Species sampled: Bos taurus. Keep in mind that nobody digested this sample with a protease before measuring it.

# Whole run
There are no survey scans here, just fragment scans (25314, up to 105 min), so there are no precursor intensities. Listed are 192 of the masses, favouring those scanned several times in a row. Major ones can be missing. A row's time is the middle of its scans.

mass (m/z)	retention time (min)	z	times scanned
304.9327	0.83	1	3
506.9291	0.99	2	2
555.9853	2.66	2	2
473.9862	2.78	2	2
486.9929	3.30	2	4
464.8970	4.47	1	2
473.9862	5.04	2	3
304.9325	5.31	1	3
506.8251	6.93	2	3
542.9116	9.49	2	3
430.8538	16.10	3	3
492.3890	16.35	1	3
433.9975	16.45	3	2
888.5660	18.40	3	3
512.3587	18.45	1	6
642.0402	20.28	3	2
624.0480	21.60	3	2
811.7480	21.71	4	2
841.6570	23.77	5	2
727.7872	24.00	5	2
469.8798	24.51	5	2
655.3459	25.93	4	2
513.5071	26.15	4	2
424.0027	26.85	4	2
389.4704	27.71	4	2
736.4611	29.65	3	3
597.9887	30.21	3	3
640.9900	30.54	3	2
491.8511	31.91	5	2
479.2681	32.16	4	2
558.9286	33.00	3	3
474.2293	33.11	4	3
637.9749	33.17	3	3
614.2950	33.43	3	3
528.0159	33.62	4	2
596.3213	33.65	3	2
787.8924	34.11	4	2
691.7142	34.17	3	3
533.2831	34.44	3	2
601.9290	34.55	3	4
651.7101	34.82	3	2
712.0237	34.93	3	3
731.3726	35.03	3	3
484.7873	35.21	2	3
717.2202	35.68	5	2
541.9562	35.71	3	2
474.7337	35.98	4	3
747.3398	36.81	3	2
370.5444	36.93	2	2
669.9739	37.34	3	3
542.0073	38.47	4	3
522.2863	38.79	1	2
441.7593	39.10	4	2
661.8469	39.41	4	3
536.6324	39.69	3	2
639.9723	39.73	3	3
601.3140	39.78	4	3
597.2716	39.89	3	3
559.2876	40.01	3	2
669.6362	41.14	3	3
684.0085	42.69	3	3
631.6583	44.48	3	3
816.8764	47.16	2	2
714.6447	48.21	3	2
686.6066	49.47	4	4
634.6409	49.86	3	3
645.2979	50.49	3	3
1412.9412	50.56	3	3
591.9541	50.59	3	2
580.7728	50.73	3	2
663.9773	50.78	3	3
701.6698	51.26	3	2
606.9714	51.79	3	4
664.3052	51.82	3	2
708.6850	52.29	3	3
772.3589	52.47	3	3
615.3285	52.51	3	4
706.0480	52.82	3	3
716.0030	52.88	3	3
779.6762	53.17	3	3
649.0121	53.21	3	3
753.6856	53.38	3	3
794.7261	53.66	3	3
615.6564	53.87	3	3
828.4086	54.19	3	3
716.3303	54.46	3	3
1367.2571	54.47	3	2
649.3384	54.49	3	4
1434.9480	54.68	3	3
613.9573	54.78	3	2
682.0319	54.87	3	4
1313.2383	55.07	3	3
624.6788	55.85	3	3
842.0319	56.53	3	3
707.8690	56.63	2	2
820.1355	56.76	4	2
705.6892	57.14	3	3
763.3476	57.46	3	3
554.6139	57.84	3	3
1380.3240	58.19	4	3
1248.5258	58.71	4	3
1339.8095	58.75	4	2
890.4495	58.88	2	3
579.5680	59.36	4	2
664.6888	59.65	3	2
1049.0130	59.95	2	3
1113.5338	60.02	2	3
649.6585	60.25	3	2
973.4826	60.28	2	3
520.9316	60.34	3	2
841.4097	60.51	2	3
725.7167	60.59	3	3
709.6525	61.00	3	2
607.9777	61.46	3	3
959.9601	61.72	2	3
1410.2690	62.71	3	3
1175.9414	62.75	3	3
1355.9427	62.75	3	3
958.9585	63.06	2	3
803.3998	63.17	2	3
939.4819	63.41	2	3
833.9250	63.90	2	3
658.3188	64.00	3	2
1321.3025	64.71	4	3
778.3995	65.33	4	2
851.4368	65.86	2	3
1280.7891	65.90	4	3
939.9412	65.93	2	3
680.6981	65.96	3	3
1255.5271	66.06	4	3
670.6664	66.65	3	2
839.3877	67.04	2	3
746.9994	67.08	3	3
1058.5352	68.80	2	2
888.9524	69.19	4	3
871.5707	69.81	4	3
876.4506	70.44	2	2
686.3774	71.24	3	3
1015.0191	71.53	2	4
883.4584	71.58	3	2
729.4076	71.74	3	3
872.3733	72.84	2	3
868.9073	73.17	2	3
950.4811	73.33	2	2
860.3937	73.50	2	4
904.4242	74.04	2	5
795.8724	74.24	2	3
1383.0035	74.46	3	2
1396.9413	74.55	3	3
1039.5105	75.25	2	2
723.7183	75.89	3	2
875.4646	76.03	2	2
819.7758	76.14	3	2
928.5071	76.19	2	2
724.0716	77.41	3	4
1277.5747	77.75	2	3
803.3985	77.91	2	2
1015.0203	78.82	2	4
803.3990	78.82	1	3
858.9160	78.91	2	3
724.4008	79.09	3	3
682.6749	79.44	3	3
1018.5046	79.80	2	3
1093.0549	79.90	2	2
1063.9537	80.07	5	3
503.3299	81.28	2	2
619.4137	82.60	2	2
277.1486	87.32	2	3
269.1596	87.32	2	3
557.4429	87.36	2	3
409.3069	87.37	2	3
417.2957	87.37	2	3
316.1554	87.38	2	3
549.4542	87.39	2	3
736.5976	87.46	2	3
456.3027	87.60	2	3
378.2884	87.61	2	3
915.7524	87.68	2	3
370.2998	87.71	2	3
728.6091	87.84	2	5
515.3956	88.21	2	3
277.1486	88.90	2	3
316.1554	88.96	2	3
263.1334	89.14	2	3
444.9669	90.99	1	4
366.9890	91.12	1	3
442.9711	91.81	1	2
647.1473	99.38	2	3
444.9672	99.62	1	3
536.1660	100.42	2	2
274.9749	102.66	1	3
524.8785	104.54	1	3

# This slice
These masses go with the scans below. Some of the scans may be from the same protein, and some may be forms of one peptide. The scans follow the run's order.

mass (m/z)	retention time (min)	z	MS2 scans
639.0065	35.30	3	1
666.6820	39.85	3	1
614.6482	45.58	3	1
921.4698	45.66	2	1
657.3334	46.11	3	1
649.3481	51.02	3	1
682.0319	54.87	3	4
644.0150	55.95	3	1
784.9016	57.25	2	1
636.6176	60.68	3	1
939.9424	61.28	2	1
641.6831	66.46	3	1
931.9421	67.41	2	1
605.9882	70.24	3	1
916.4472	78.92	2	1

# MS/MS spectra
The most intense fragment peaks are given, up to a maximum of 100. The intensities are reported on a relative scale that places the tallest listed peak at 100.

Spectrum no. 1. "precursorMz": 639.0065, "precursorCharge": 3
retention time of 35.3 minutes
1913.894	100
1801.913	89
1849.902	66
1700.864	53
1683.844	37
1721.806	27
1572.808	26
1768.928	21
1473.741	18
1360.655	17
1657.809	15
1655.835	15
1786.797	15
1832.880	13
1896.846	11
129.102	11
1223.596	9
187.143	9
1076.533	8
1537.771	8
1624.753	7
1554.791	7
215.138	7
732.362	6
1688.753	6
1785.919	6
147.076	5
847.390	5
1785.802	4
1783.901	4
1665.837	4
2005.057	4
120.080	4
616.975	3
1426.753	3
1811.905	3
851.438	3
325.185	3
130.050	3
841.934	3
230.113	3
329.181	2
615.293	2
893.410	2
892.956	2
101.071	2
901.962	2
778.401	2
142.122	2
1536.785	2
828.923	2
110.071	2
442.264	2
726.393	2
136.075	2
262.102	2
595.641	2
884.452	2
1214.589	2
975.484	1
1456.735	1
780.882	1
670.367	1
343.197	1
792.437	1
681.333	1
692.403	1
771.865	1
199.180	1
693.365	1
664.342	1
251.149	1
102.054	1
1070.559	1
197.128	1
What each peak is: y1 = 147.076, y2 = 262.102, y7 = 732.362, y8 = 847.390, y9 = 975.484, y10 = 1076.533, y11 = 1223.596, y12 = 1360.655, y13 = 1473.741, y14 = 1572.808, y15 = 1700.864, y16 = 1801.913, b2 = 215.138, b3 = 343.197, b4 = 442.264, b6 = 692.403, b16 = 1768.928, y1-NH3 = 130.050, y14-H2O = 1554.791, y14-NH3²⁺ = 778.401, y15-NH3 = 1683.844, y15-H2O²⁺ = 841.934, y16-H2O = 1783.901, b2-H2O = 197.128, b3-H2O = 325.185, a2 = 187.143, int TQ = 230.113, int LH = 251.149, int TQV = 329.181, Imm-Q = 101.071, Imm-H = 110.071, Imm-F = 120.080
Best match: ITQVLHFTKDARATADQ
Est. probability: 99%
Source protein: Complement C4 (C4, P01030)

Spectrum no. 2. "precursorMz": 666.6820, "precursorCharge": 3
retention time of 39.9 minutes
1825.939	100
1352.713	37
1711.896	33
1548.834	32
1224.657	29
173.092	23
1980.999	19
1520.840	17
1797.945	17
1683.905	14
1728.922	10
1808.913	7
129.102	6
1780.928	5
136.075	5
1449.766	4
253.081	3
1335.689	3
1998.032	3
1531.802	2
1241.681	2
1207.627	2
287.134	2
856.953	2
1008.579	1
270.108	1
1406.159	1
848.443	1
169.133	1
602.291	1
What each peak is: y2 = 173.092, y3 = 287.134, b8 = 1008.579, b10 = 1224.657, b11 = 1352.713, b12 = 1449.766, b13 = 1548.834, b14 = 1711.896, b15 = 1825.939, y3-NH3 = 270.108, b10-NH3 = 1207.627, b11-NH3 = 1335.689, b13-NH3 = 1531.802, b15-NH3 = 1808.913, a13 = 1520.840, a14 = 1683.905, a15 = 1797.945, prec = 1998.032, Imm-Y = 136.075
Best match: RRGHLFLQTDQPVYNPG
Est. probability: 90%
Source protein: Complement C4 (C4, P01030)

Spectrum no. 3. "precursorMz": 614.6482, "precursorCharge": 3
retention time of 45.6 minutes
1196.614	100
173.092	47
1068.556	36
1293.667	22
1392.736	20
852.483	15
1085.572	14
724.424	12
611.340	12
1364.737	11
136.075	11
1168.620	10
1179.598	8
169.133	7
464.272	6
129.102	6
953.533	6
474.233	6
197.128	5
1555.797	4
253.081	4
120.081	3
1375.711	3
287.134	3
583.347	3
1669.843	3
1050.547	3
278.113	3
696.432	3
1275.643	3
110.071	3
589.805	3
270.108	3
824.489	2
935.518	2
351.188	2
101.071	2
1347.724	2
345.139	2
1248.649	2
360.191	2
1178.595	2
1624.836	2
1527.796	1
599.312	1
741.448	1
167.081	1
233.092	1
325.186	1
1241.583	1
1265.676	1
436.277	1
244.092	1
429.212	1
Relative to scan 2, the neutral mass is about 156.10 Da lighter. The peaks in common include scan 2's y2 and y3. Shifted by that mass: that scan's b8 to 852.483 (b7 here), b10 to 1068.556 (b9 here), b11 to 1196.614 (b10 here), b12 to 1293.667 (b11 here), b13 to 1392.736 (b12 here).
What each peak is: y2 = 173.092, y3 = 287.134, b3 = 351.188, b4 = 464.272, b5 = 611.340, b6 = 724.424, b7 = 852.483, b8 = 953.533, b9 = 1068.556, b10 = 1196.614, b11 = 1293.667, b12 = 1392.736, b13 = 1555.797, b14 = 1669.843, y3-NH3 = 270.108, b8-H2O = 935.518, b9-H2O = 1050.547, b10-H2O = 1178.595, b10-NH3 = 1179.598, b10-H2O²⁺ = 589.805, b12-NH3 = 1375.711, a4 = 436.277, a5 = 583.347, a6 = 696.432, a7 = 824.489, a10 = 1168.620, a11 = 1265.676, a12 = 1364.737, a13 = 1527.796, int PV-CO = 169.133, int PV = 197.128, int DQ = 244.092, int YN = 278.113, int QPV = 325.186, int QTD = 345.139, int PVY = 360.191, int PVYN = 474.233, Imm-Q = 101.071, Imm-H = 110.071, Imm-F = 120.081, Imm-Y = 136.075
Best match: RGHLFLQTDQPVYNPG
Est. probability: 99%
Source protein: Complement C4 (C4, P01030)

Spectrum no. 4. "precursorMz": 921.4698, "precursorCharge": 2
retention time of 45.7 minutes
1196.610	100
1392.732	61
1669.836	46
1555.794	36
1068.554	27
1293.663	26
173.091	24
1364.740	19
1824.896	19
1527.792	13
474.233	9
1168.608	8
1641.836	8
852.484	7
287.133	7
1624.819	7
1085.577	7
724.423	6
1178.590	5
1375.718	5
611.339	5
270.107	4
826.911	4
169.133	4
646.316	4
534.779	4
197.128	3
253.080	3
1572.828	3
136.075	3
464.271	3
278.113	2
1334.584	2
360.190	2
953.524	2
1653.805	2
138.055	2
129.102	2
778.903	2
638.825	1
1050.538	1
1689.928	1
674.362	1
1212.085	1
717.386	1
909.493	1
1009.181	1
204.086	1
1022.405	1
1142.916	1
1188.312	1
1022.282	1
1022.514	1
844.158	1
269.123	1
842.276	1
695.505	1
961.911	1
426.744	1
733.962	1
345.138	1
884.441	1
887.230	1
Same neutral mass as scan 3, at another charge and at about the same time. The peaks in common include that scan's b9, b10, b11, b12, b13, b14, y2 and y3.
What each peak is: y2 = 173.091, y3 = 287.133, y6 = 646.316, b4 = 464.271, b5 = 611.339, b6 = 724.423, b7 = 852.484, b8 = 953.524, b9 = 1068.554, b9²⁺ = 534.779, b10 = 1196.610, b11 = 1293.663, b12 = 1392.732, b13 = 1555.794, b14 = 1669.836, y3-H2O = 269.123, y3-NH3 = 270.107, b9-H2O = 1050.538, b11-NH3²⁺ = 638.825, b14-NH3²⁺ = 826.911, a12 = 1364.740, a13 = 1527.792, a14 = 1641.836, int PV-CO = 169.133, int PV = 197.128, int YN = 278.113, int QTD = 345.138, int PVY = 360.190, int PVYN = 474.233, Imm-Y = 136.075
Best match: RGHLFLQTDQPVYNPG
Est. probability: 99%
Source protein: Complement C4 (C4, P01030)

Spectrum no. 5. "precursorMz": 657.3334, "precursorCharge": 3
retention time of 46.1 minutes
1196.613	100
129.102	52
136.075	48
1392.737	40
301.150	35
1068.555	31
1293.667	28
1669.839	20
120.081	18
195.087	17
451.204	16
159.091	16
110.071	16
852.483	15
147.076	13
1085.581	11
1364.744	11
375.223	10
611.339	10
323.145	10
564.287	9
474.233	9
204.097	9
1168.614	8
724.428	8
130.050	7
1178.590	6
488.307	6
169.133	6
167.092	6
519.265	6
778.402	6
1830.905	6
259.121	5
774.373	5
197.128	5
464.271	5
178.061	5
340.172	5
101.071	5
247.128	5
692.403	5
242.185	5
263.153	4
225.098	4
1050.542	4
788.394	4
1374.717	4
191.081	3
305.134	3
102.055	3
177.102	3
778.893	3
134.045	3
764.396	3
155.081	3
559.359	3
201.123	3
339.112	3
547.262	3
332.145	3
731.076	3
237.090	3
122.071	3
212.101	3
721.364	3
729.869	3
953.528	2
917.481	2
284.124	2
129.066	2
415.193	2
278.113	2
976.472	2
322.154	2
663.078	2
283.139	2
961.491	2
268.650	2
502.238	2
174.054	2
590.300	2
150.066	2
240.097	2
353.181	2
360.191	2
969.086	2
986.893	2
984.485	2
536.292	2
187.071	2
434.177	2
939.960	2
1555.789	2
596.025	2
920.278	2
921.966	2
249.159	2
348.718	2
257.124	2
Against scan 4, the neutral mass is about 128.05 Da heavier. Shared peaks include that scan's b7, b8, b9, b10, b11, b12, b13 and b14. Moved by the same mass: scan 4's y2 to 301.150 (y3 here), y3 to 415.193 (y4 here), y6 to 774.373 (y7 here).
What each peak is: y1 = 147.076, y2 = 204.097, y3 = 301.150, y4 = 415.193, y7 = 774.373, b4 = 464.271, b5 = 611.339, b6 = 724.428, b7 = 852.483, b8 = 953.528, b9 = 1068.555, b10 = 1196.613, b11 = 1293.667, b12 = 1392.737, b13 = 1555.789, b13²⁺ = 778.402, b14 = 1669.839, y1-H2O = 129.066, y1-NH3 = 130.050, y2-NH3 = 187.071, y3-H2O = 283.139, y3-NH3 = 284.124, b3-H2O²⁺ = 167.092, b9-H2O = 1050.542, b10-NH3²⁺ = 590.300, b12-H2O = 1374.717, a10 = 1168.614, a12 = 1364.744, int PG = 155.081, int PV-CO = 169.133, int GH = 195.087, int PV = 197.128, int NP = 212.101, int YN = 278.113, int PVY = 360.191, int PVYN = 474.233, Imm-Q = 101.071, Imm-H = 110.071, Imm-F = 120.081, Imm-Y = 136.075
Best match: RGHLFLQTDQPVYNPGQ
Est. probability: 99%
Source protein: Complement C4 (C4, P01030)

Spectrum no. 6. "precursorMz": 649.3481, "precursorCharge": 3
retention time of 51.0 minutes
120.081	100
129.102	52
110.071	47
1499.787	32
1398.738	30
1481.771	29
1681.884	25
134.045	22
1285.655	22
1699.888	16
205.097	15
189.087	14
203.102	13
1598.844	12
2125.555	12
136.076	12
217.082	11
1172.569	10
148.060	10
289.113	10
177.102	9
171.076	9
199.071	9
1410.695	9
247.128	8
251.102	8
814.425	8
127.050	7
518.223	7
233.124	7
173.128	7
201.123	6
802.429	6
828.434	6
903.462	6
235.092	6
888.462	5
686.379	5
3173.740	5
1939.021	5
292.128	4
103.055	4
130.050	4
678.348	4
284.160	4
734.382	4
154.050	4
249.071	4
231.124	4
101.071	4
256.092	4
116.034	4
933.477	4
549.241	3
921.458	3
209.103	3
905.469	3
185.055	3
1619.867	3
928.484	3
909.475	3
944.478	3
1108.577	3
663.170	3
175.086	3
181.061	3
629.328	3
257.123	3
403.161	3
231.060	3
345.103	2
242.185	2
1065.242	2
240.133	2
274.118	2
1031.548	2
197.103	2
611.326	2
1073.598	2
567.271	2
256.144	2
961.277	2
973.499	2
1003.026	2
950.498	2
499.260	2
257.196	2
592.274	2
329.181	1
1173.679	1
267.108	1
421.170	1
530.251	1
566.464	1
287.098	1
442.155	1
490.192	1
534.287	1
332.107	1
What each peak is: y1 = 148.060, y2 = 247.128, b10 = 1172.569, b11 = 1285.655, b12 = 1398.738, b13 = 1499.787, b14 = 1598.844, b15 = 1699.888, y1-H2O = 130.050, b10-CH4SO = 1108.577, b13-H2O = 1481.771, b15-H2O = 1681.884, a2 = 201.123, a3 = 329.181, Imm-Q = 101.071
Best match: LDQKM(+15.99)RPATDILTVTVE
Est. probability: 90%
Source protein: Complement C4 (C4, P01030)

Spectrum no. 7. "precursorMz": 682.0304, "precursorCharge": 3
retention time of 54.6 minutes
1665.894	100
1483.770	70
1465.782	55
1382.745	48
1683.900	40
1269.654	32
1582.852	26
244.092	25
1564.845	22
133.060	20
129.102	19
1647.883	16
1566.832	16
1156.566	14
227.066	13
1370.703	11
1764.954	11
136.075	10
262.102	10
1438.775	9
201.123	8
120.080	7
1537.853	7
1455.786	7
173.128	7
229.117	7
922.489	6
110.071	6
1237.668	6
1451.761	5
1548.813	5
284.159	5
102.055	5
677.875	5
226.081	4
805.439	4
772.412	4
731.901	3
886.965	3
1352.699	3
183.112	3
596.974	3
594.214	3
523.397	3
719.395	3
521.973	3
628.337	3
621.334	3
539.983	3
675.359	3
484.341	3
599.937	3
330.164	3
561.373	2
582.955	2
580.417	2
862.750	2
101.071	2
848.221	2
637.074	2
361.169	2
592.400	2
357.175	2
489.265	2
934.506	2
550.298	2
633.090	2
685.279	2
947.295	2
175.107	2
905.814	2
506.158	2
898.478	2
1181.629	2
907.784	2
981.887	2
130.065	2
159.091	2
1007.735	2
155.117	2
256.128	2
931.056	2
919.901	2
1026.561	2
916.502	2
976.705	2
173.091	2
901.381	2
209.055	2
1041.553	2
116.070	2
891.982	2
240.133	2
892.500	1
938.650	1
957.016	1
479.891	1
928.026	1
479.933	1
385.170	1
What each peak is: y1 = 133.060, y2 = 262.102, y3 = 361.169, b2 = 229.117, b3 = 357.175, b6 = 772.412, b9 = 1041.553, b10 = 1156.566, b11 = 1269.654, b12 = 1382.745, b13 = 1483.770, b14 = 1582.852, b15 = 1683.900, b16²⁺ = 891.982, y2-H2O = 244.092, b8-H2O = 922.489, b13-H2O = 1465.782, b14-H2O = 1564.845, b15-H2O = 1665.894, b16-H2O = 1764.954, a2 = 201.123, a13 = 1455.786, int AT = 173.091, int TDI = 330.164, int PATD = 385.170, Imm-Q = 101.071, Imm-E = 102.055
Best match: LDQKMRPATDILTVTVEN
Est. probability: 99%
Source protein: Complement C4 (C4, P01030)

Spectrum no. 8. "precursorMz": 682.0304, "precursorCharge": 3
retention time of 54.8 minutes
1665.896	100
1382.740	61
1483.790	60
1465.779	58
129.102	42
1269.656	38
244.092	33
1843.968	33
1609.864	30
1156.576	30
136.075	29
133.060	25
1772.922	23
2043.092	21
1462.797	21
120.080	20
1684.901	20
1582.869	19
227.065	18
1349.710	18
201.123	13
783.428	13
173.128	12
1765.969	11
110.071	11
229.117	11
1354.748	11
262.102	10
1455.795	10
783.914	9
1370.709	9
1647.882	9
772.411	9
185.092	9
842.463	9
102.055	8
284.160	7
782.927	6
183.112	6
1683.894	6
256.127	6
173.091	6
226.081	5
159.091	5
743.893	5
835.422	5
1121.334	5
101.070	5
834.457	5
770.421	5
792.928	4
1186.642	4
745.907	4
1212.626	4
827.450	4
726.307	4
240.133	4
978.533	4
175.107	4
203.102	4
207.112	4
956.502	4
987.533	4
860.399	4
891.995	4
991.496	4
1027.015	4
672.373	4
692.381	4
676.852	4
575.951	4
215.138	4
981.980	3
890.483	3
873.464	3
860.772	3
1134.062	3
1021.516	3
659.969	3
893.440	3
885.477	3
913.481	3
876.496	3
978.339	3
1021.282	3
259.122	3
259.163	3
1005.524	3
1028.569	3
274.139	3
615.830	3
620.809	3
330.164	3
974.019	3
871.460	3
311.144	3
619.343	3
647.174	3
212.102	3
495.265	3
Same precursor as scan 7 and at about the same time. The peaks in common include that scan's b11, b12, b13, b14, b15, b16²⁺, y1 and y2.
What each peak is: y1 = 133.060, y2 = 262.102, b2 = 229.117, b6 = 772.411, b10 = 1156.576, b11 = 1269.656, b12 = 1382.740, b13 = 1483.790, b14 = 1582.869, b15 = 1683.894, b15²⁺ = 842.463, b16²⁺ = 891.995, b17²⁺ = 956.502, y2-H2O = 244.092, b13-H2O = 1465.779, b14-H2O²⁺ = 782.927, b14-NH3²⁺ = 783.428, b15-H2O = 1665.896, a2 = 201.123, a12 = 1354.748, a13 = 1455.795, int AT = 173.091, int LT = 215.138, int TDI = 330.164, Imm-Q = 101.070, Imm-E = 102.055
Best match: LDQKMRPATDILTVTVEN
Est. probability: 99%
Source protein: Complement C4 (C4, P01030)

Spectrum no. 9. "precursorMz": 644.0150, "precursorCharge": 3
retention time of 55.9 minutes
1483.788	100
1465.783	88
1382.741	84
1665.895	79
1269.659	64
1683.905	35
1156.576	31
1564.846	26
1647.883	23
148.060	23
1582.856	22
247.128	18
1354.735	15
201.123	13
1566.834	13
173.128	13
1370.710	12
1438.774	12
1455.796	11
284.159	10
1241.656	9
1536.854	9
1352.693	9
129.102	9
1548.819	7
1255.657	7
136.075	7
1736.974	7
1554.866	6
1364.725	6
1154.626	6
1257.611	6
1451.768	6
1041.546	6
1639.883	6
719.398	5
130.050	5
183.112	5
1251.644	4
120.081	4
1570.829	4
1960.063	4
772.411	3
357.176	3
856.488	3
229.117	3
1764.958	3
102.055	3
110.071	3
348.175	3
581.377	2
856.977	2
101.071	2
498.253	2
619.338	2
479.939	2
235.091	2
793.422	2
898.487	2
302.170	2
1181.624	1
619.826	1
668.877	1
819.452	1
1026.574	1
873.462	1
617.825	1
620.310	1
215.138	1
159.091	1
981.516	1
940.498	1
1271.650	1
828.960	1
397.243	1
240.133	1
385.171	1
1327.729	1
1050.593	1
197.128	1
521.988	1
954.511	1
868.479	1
Relative to scan 6, the neutral mass is about 16.00 Da lighter. The peaks in common include scan 6's y1 and y2. Shifted by that mass: that scan's b10 to 1156.576, b11 to 1269.659, b12 to 1382.741, b13 to 1483.788, b14 to 1582.856.
What each peak is: y1 = 148.060, y2 = 247.128, y3 = 348.175, b2 = 229.117, b3 = 357.176, b6 = 772.411, b8 = 940.498, b9 = 1041.546, b10 = 1156.576, b11 = 1269.659, b12 = 1382.741, b13 = 1483.788, b14 = 1582.856, b15 = 1683.905, y1-H2O = 130.050, b11-H2O = 1251.644, b12-H2O = 1364.725, b13-H2O = 1465.783, b14-H2O = 1564.846, b15-H2O = 1665.895, b16-H2O = 1764.958, a2 = 201.123, a11 = 1241.656, a13 = 1455.796, a14 = 1554.866, int LT-H2O = 197.128, int LT = 215.138, int TVT-H2O = 284.159, int TVT = 302.170, int PATD = 385.171, int PATDI = 498.253, Imm-Q = 101.071, Imm-E = 102.055
Best match: LDQKMRPATDILTVTVE
Est. probability: 99%
Source protein: Complement C4 (C4, P01030)

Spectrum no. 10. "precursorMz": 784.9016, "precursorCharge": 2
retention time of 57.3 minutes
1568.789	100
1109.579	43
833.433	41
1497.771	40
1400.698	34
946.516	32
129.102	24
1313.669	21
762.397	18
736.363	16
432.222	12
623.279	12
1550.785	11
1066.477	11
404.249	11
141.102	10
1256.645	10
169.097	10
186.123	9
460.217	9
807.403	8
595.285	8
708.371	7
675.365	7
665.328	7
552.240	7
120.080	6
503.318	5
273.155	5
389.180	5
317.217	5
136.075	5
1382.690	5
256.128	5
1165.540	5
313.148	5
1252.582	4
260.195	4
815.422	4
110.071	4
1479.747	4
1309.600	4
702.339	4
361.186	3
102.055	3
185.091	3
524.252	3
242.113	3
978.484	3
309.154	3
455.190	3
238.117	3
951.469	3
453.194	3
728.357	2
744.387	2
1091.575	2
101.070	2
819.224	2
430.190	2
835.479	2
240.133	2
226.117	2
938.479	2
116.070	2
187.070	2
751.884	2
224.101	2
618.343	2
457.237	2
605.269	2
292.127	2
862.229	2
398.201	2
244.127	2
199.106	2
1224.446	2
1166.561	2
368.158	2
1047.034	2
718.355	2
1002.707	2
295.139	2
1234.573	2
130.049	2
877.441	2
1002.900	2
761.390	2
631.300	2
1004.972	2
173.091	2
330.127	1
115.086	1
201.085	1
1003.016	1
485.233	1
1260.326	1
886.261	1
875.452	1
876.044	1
What each peak is: y2 = 260.195, y3 = 317.217, y4 = 404.249, y5 = 503.318, y6 = 618.343, y7 = 675.365, y8 = 762.397, y9 = 833.433, y10 = 946.516, y11 = 1109.579, y12 = 1256.645, y13 = 1313.669, y14 = 1400.698, b2 = 169.097, b3 = 256.128, b4 = 313.148, b5 = 460.217, b6 = 623.279, b7 = 736.363, b8 = 807.403, b11 = 1066.477, b12 = 1165.540, b13 = 1252.582, b14 = 1309.600, y8-H2O = 744.387, y9-H2O = 815.422, y11-H2O = 1091.575, y14-H2O = 1382.690, y15-H2O = 1479.747, b3-H2O = 238.117, b4-H2O = 295.139, b6-H2O = 605.269, b7-H2O = 718.355, b13-H2O = 1234.573, a2 = 141.102, a5 = 432.222, a6 = 595.285, a7 = 708.371, prec = 1568.789, int PS = 185.091, int GK = 186.123, int PSG-H2O = 224.101, int VSG-H2O = 226.117, int PSG = 242.113, int VSG = 244.127, int SGK = 273.155, int SGF = 292.127, int GFY = 368.158, int PSGF = 389.180, int SGFY = 455.190, int PSGFY = 552.240, int PSGFYI = 665.328, Imm-F = 120.080, Imm-Y = 136.075
Best match: APSGFYIASGDVSGKL
Est. probability: 99%
Source protein: WD repeat-containing protein 1 (WDR1, Q2KJH4)

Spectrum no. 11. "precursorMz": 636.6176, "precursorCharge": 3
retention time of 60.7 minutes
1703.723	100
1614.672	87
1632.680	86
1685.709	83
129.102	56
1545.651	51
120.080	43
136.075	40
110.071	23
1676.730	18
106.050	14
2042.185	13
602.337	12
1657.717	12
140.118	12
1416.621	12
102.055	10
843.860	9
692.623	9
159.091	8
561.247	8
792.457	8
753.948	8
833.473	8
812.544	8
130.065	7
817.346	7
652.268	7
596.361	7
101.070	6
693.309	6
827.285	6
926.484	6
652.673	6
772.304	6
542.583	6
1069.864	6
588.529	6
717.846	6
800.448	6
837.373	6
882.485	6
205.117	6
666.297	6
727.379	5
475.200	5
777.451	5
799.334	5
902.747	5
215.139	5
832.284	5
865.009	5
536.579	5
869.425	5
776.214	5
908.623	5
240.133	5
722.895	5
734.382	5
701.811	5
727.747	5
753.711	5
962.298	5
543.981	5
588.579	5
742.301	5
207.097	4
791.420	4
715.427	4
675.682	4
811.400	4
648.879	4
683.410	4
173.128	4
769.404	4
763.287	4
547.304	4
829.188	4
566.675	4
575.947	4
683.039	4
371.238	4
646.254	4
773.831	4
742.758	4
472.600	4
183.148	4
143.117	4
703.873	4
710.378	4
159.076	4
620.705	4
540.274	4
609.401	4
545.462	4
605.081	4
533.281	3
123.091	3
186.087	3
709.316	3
What each peak is: y1 = 106.050, y2 = 205.117, b6 = 832.284, b10²⁺ = 652.268, b11 = 1416.621, b12 = 1545.651, b13 = 1632.680, b14 = 1703.723, b13-H2O = 1614.672, b14-H2O = 1685.709, b14-NH3²⁺ = 843.860, int SA = 159.076, Imm-E = 102.055, Imm-H = 110.071, Imm-Y = 136.075, Imm-W = 159.091
Best match: WDHDYDLSRDLESAVS
Est. probability: 75%
Source protein: Spectrin repeat containing nuclear envelope protein 1 (SYNE1, F1MXF3), if the peptide is right

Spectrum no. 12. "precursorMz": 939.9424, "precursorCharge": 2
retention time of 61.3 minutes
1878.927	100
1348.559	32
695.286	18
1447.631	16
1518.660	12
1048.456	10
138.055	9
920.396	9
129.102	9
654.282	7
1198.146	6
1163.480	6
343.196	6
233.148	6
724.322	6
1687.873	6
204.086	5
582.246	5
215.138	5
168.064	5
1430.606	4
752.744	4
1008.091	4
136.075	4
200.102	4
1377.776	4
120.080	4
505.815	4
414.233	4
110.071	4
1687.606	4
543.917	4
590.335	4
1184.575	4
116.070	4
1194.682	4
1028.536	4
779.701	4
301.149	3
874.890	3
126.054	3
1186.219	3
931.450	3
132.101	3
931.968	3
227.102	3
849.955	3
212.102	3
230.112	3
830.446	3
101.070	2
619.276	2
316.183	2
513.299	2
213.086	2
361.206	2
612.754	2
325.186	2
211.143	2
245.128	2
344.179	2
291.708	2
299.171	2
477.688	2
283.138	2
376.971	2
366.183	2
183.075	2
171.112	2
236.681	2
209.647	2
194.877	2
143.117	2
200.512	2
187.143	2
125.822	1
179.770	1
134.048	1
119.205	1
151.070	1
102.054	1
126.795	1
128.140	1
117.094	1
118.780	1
What each peak is: y1 = 132.101, y2 = 233.148, y3 = 361.206, y11 = 1184.575, b2 = 245.128, b6 = 695.286, b8 = 920.396, b9 = 1048.456, b10 = 1163.480, b12 = 1348.559, b13 = 1447.631, b14 = 1518.660, y2-H2O = 215.138, y3-H2O = 343.196, y3-NH3 = 344.179, y4-H2O = 414.233, y5-H2O = 513.299, b13-NH3 = 1430.606, int AQT-H2O = 283.138, int QVA = 299.171, int AQT = 301.149, int PQQDGQ = 654.282, Imm-Q = 101.070, Imm-F = 120.080
Best match: FPTAM(+15.99)MPQQDGQVAQTI
Est. probability: 50%
Also possible: FPTAMM(+15.99)PQQDGQVAQTI [45%]
The peaks do not settle the modification site.
Source protein: Neurogenic locus notch homolog protein 2 (NOTCH2, F1MPE9)

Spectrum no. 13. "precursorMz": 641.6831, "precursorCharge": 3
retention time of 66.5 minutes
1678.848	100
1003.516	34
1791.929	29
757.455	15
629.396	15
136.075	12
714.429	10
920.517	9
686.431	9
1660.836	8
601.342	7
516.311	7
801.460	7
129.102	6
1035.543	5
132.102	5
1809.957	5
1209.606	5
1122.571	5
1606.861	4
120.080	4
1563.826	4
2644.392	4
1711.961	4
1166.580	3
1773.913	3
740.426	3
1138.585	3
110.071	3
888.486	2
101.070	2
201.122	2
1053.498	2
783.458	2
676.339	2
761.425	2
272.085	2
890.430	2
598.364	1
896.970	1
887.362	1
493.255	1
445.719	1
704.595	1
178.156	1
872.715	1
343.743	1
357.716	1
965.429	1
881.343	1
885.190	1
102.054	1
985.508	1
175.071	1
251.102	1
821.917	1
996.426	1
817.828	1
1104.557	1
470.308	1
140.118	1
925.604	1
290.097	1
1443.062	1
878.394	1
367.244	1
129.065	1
What each peak is: y1 = 132.102, y4 = 516.311, y5 = 629.396, y6 = 757.455, y7 = 920.517, y8 = 1035.543, y9 = 1122.571, y10 = 1209.606, y15 = 1809.957, b3 = 367.244, b5 = 601.342, b6 = 714.429, b6²⁺ = 357.716, b7 = 801.460, b8 = 888.486, b9 = 1003.516, b10 = 1166.580, b13 = 1563.826, b14 = 1678.848, b15 = 1791.929, y6-NH3 = 740.426, y9-H2O = 1104.557, y15-NH3²⁺ = 896.970, b9-H2O = 985.508, b9-H2O²⁺ = 493.255, b14-H2O = 1660.836, b15-H2O = 1773.913, a6 = 686.431, a10 = 1138.585, int SS = 175.071, int SI = 201.122, int SSD-H2O = 272.085, int SSD = 290.097, Imm-Q = 101.070, Imm-F = 120.080, Imm-Y = 136.075
Best match: LPRFSISSDYQLRDIL
Est. probability: 99%
Source protein: Endopin 2C (Q32T06)

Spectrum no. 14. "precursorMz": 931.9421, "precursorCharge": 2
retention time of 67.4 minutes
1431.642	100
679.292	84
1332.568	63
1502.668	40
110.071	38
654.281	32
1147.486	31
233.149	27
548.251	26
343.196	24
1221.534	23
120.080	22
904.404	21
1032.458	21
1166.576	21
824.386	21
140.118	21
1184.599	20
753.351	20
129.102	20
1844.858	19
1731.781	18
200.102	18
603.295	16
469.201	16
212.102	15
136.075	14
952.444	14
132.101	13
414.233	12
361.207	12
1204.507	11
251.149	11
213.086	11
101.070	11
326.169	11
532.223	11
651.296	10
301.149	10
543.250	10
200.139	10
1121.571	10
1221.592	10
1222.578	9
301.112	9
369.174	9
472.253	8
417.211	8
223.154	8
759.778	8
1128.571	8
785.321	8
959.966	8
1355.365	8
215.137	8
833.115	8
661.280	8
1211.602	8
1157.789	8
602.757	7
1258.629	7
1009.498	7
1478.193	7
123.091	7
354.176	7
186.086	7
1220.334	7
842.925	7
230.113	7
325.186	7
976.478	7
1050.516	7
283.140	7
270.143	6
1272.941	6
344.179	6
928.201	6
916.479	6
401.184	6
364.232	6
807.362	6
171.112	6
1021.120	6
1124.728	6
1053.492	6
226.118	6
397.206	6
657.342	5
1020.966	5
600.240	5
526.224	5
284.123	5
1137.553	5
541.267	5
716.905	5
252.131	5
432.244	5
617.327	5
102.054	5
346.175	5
What each peak is: y1 = 132.101, y2 = 233.149, y3 = 361.207, y4 = 432.244, b3 = 346.175, b4 = 417.211, b5 = 548.251, b6 = 679.292, b8 = 904.404, b9 = 1032.458, b10 = 1147.486, b11 = 1204.507, b12 = 1332.568, b13 = 1431.642, b14 = 1502.668, b16 = 1731.781, y2-H2O = 215.137, y3-H2O = 343.196, y3-NH3 = 344.179, y4-H2O = 414.233, y11-H2O = 1166.576, b6-H2O = 661.280, a6 = 651.296, int VA = 171.112, int GQ = 186.086, int AQ = 200.102, int QT-H2O = 212.102, int PQ = 226.118, int QT = 230.113, int PTA-H2O = 252.131, int PTA = 270.143, int AQT-H2O = 283.140, int QDG = 301.112, int AQT = 301.149, int PQQ = 354.176, int PTAM = 401.184, int PQQD = 469.201, int PQQDG = 526.224, int PTAMM = 532.223, int PQQDGQ = 654.281, Imm-Q = 101.070, Imm-F = 120.080
Best match: FPTAMMPQQDGQVAQTI
Est. probability: 95%
Source protein: Neurogenic locus notch homolog protein 2 (NOTCH2, F1MPE9)

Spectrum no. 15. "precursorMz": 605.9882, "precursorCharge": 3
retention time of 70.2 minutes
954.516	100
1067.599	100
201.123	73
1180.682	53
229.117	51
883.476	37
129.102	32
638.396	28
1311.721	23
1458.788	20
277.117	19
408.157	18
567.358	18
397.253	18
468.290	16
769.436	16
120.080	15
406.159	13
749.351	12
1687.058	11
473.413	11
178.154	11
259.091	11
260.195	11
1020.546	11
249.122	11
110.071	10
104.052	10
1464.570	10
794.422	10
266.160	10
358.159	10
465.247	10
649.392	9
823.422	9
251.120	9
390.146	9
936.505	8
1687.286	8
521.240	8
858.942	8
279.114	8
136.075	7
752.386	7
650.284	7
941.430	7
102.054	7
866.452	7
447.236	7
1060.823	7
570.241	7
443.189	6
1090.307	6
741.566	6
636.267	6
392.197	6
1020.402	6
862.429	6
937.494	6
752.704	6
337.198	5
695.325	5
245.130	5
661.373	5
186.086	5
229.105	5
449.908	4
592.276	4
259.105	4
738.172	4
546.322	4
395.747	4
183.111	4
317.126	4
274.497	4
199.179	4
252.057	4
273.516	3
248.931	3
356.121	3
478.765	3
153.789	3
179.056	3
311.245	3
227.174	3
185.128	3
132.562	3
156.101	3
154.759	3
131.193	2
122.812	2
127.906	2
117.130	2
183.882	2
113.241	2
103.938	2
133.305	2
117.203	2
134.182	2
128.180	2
What each peak is: y2 = 260.195, y3 = 397.253, y4 = 468.290, y5 = 567.358, y6 = 638.396, y7 = 769.436, y8 = 883.476, y9 = 954.516, y10 = 1067.599, y11 = 1180.682, y12 = 1311.721, y13 = 1458.788, y14²⁺ = 794.422, y15²⁺ = 858.942, b2 = 229.117, b3 = 358.159, b5 = 636.267, b6 = 749.351, b7 = 862.429, y8-NH3 = 866.452, y9-NH3 = 937.494, a2 = 201.123, int LA = 185.128, int AN = 186.086, int LL-CO = 199.179, int LL = 227.174, int ML = 245.130, int EF-CO = 249.122, int FM-CO = 251.120, int EE = 259.091, int EF-H2O = 259.105, int HK = 266.160, int EF = 277.117, int FM = 279.114, int ANM = 317.126, int AHK = 337.198, int EFM-H2O = 390.146, int FML = 392.197, int EEF = 406.159, int EFM = 408.157, int EFML = 521.240, Imm-E = 102.054, Imm-M = 104.052, Imm-H = 110.071, Imm-F = 120.080
Best match: VEEFMLLANMAVAHKI
Est. probability: 99%
Source protein: DIS3-like exonuclease 2 (DIS3L2, E1B7R0)

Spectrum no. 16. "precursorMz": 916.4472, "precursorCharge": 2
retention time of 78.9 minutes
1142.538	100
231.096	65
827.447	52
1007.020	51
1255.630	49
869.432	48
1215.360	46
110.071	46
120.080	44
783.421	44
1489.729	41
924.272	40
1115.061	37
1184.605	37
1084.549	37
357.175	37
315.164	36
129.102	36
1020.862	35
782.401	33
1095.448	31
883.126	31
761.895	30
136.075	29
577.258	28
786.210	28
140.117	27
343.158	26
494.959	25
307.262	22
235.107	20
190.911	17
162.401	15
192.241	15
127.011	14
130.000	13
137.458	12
What each peak is: y7 = 782.401, y8 = 869.432, y10 = 1142.538, y11 = 1255.630, y13 = 1489.729, b4 = 343.158, b6 = 577.258, a4 = 315.164, Imm-H = 110.071, Imm-Y = 136.075
Best match: DGGIYAISWSPDSTHLL
Est. probability: 90%
Source protein: WD repeat-containing protein 1 (WDR1, Q2KJH4)

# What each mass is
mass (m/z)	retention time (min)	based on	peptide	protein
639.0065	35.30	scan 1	ITQVLHFTKDARATADQ	C4
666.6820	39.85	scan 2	RRGHLFLQTDQPVYNPG	C4
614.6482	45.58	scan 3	RGHLFLQTDQPVYNPG	C4
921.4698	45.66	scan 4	RGHLFLQTDQPVYNPG	C4
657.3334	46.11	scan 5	RGHLFLQTDQPVYNPGQ	C4
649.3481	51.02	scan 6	LDQKM(+15.99)RPATDILTVTVE	C4
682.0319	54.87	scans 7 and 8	LDQKMRPATDILTVTVEN	C4
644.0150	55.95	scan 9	LDQKMRPATDILTVTVE	C4
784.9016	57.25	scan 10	APSGFYIASGDVSGKL	WDR1
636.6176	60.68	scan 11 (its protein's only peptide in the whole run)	WDHDYDLSRDLESAVS (uncertain)	SYNE1, if the peptide is right (rests on one peptide)
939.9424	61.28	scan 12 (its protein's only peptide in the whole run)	FPTAM(+15.99)MPQQDGQVAQTI (site uncertain)	NOTCH2 (rests on one peptide)
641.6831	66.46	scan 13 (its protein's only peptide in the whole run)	LPRFSISSDYQLRDIL	Endopin 2C (Q32T06) (rests on one peptide)
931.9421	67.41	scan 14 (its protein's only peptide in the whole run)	FPTAMMPQQDGQVAQTI	NOTCH2 (rests on one peptide)
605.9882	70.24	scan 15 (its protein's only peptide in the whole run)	VEEFMLLANMAVAHKI	DIS3L2 (rests on one peptide)
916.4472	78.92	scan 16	DGGIYAISWSPDSTHLL	WDR1

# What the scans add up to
- Scans 1, 2, 3, 4, 5, 6, 7, 8 and 9: 6 peptides of Complement C4 (C4, P01030). These scans cover residues 136-153, 162-179 and 1644-1660 of its 1741 residues.
- Scans 10 and 16: 2 peptides of WD repeat-containing protein 1 (WDR1, Q2KJH4). These scans cover residues 67-82 and 234-250 of its 606 residues.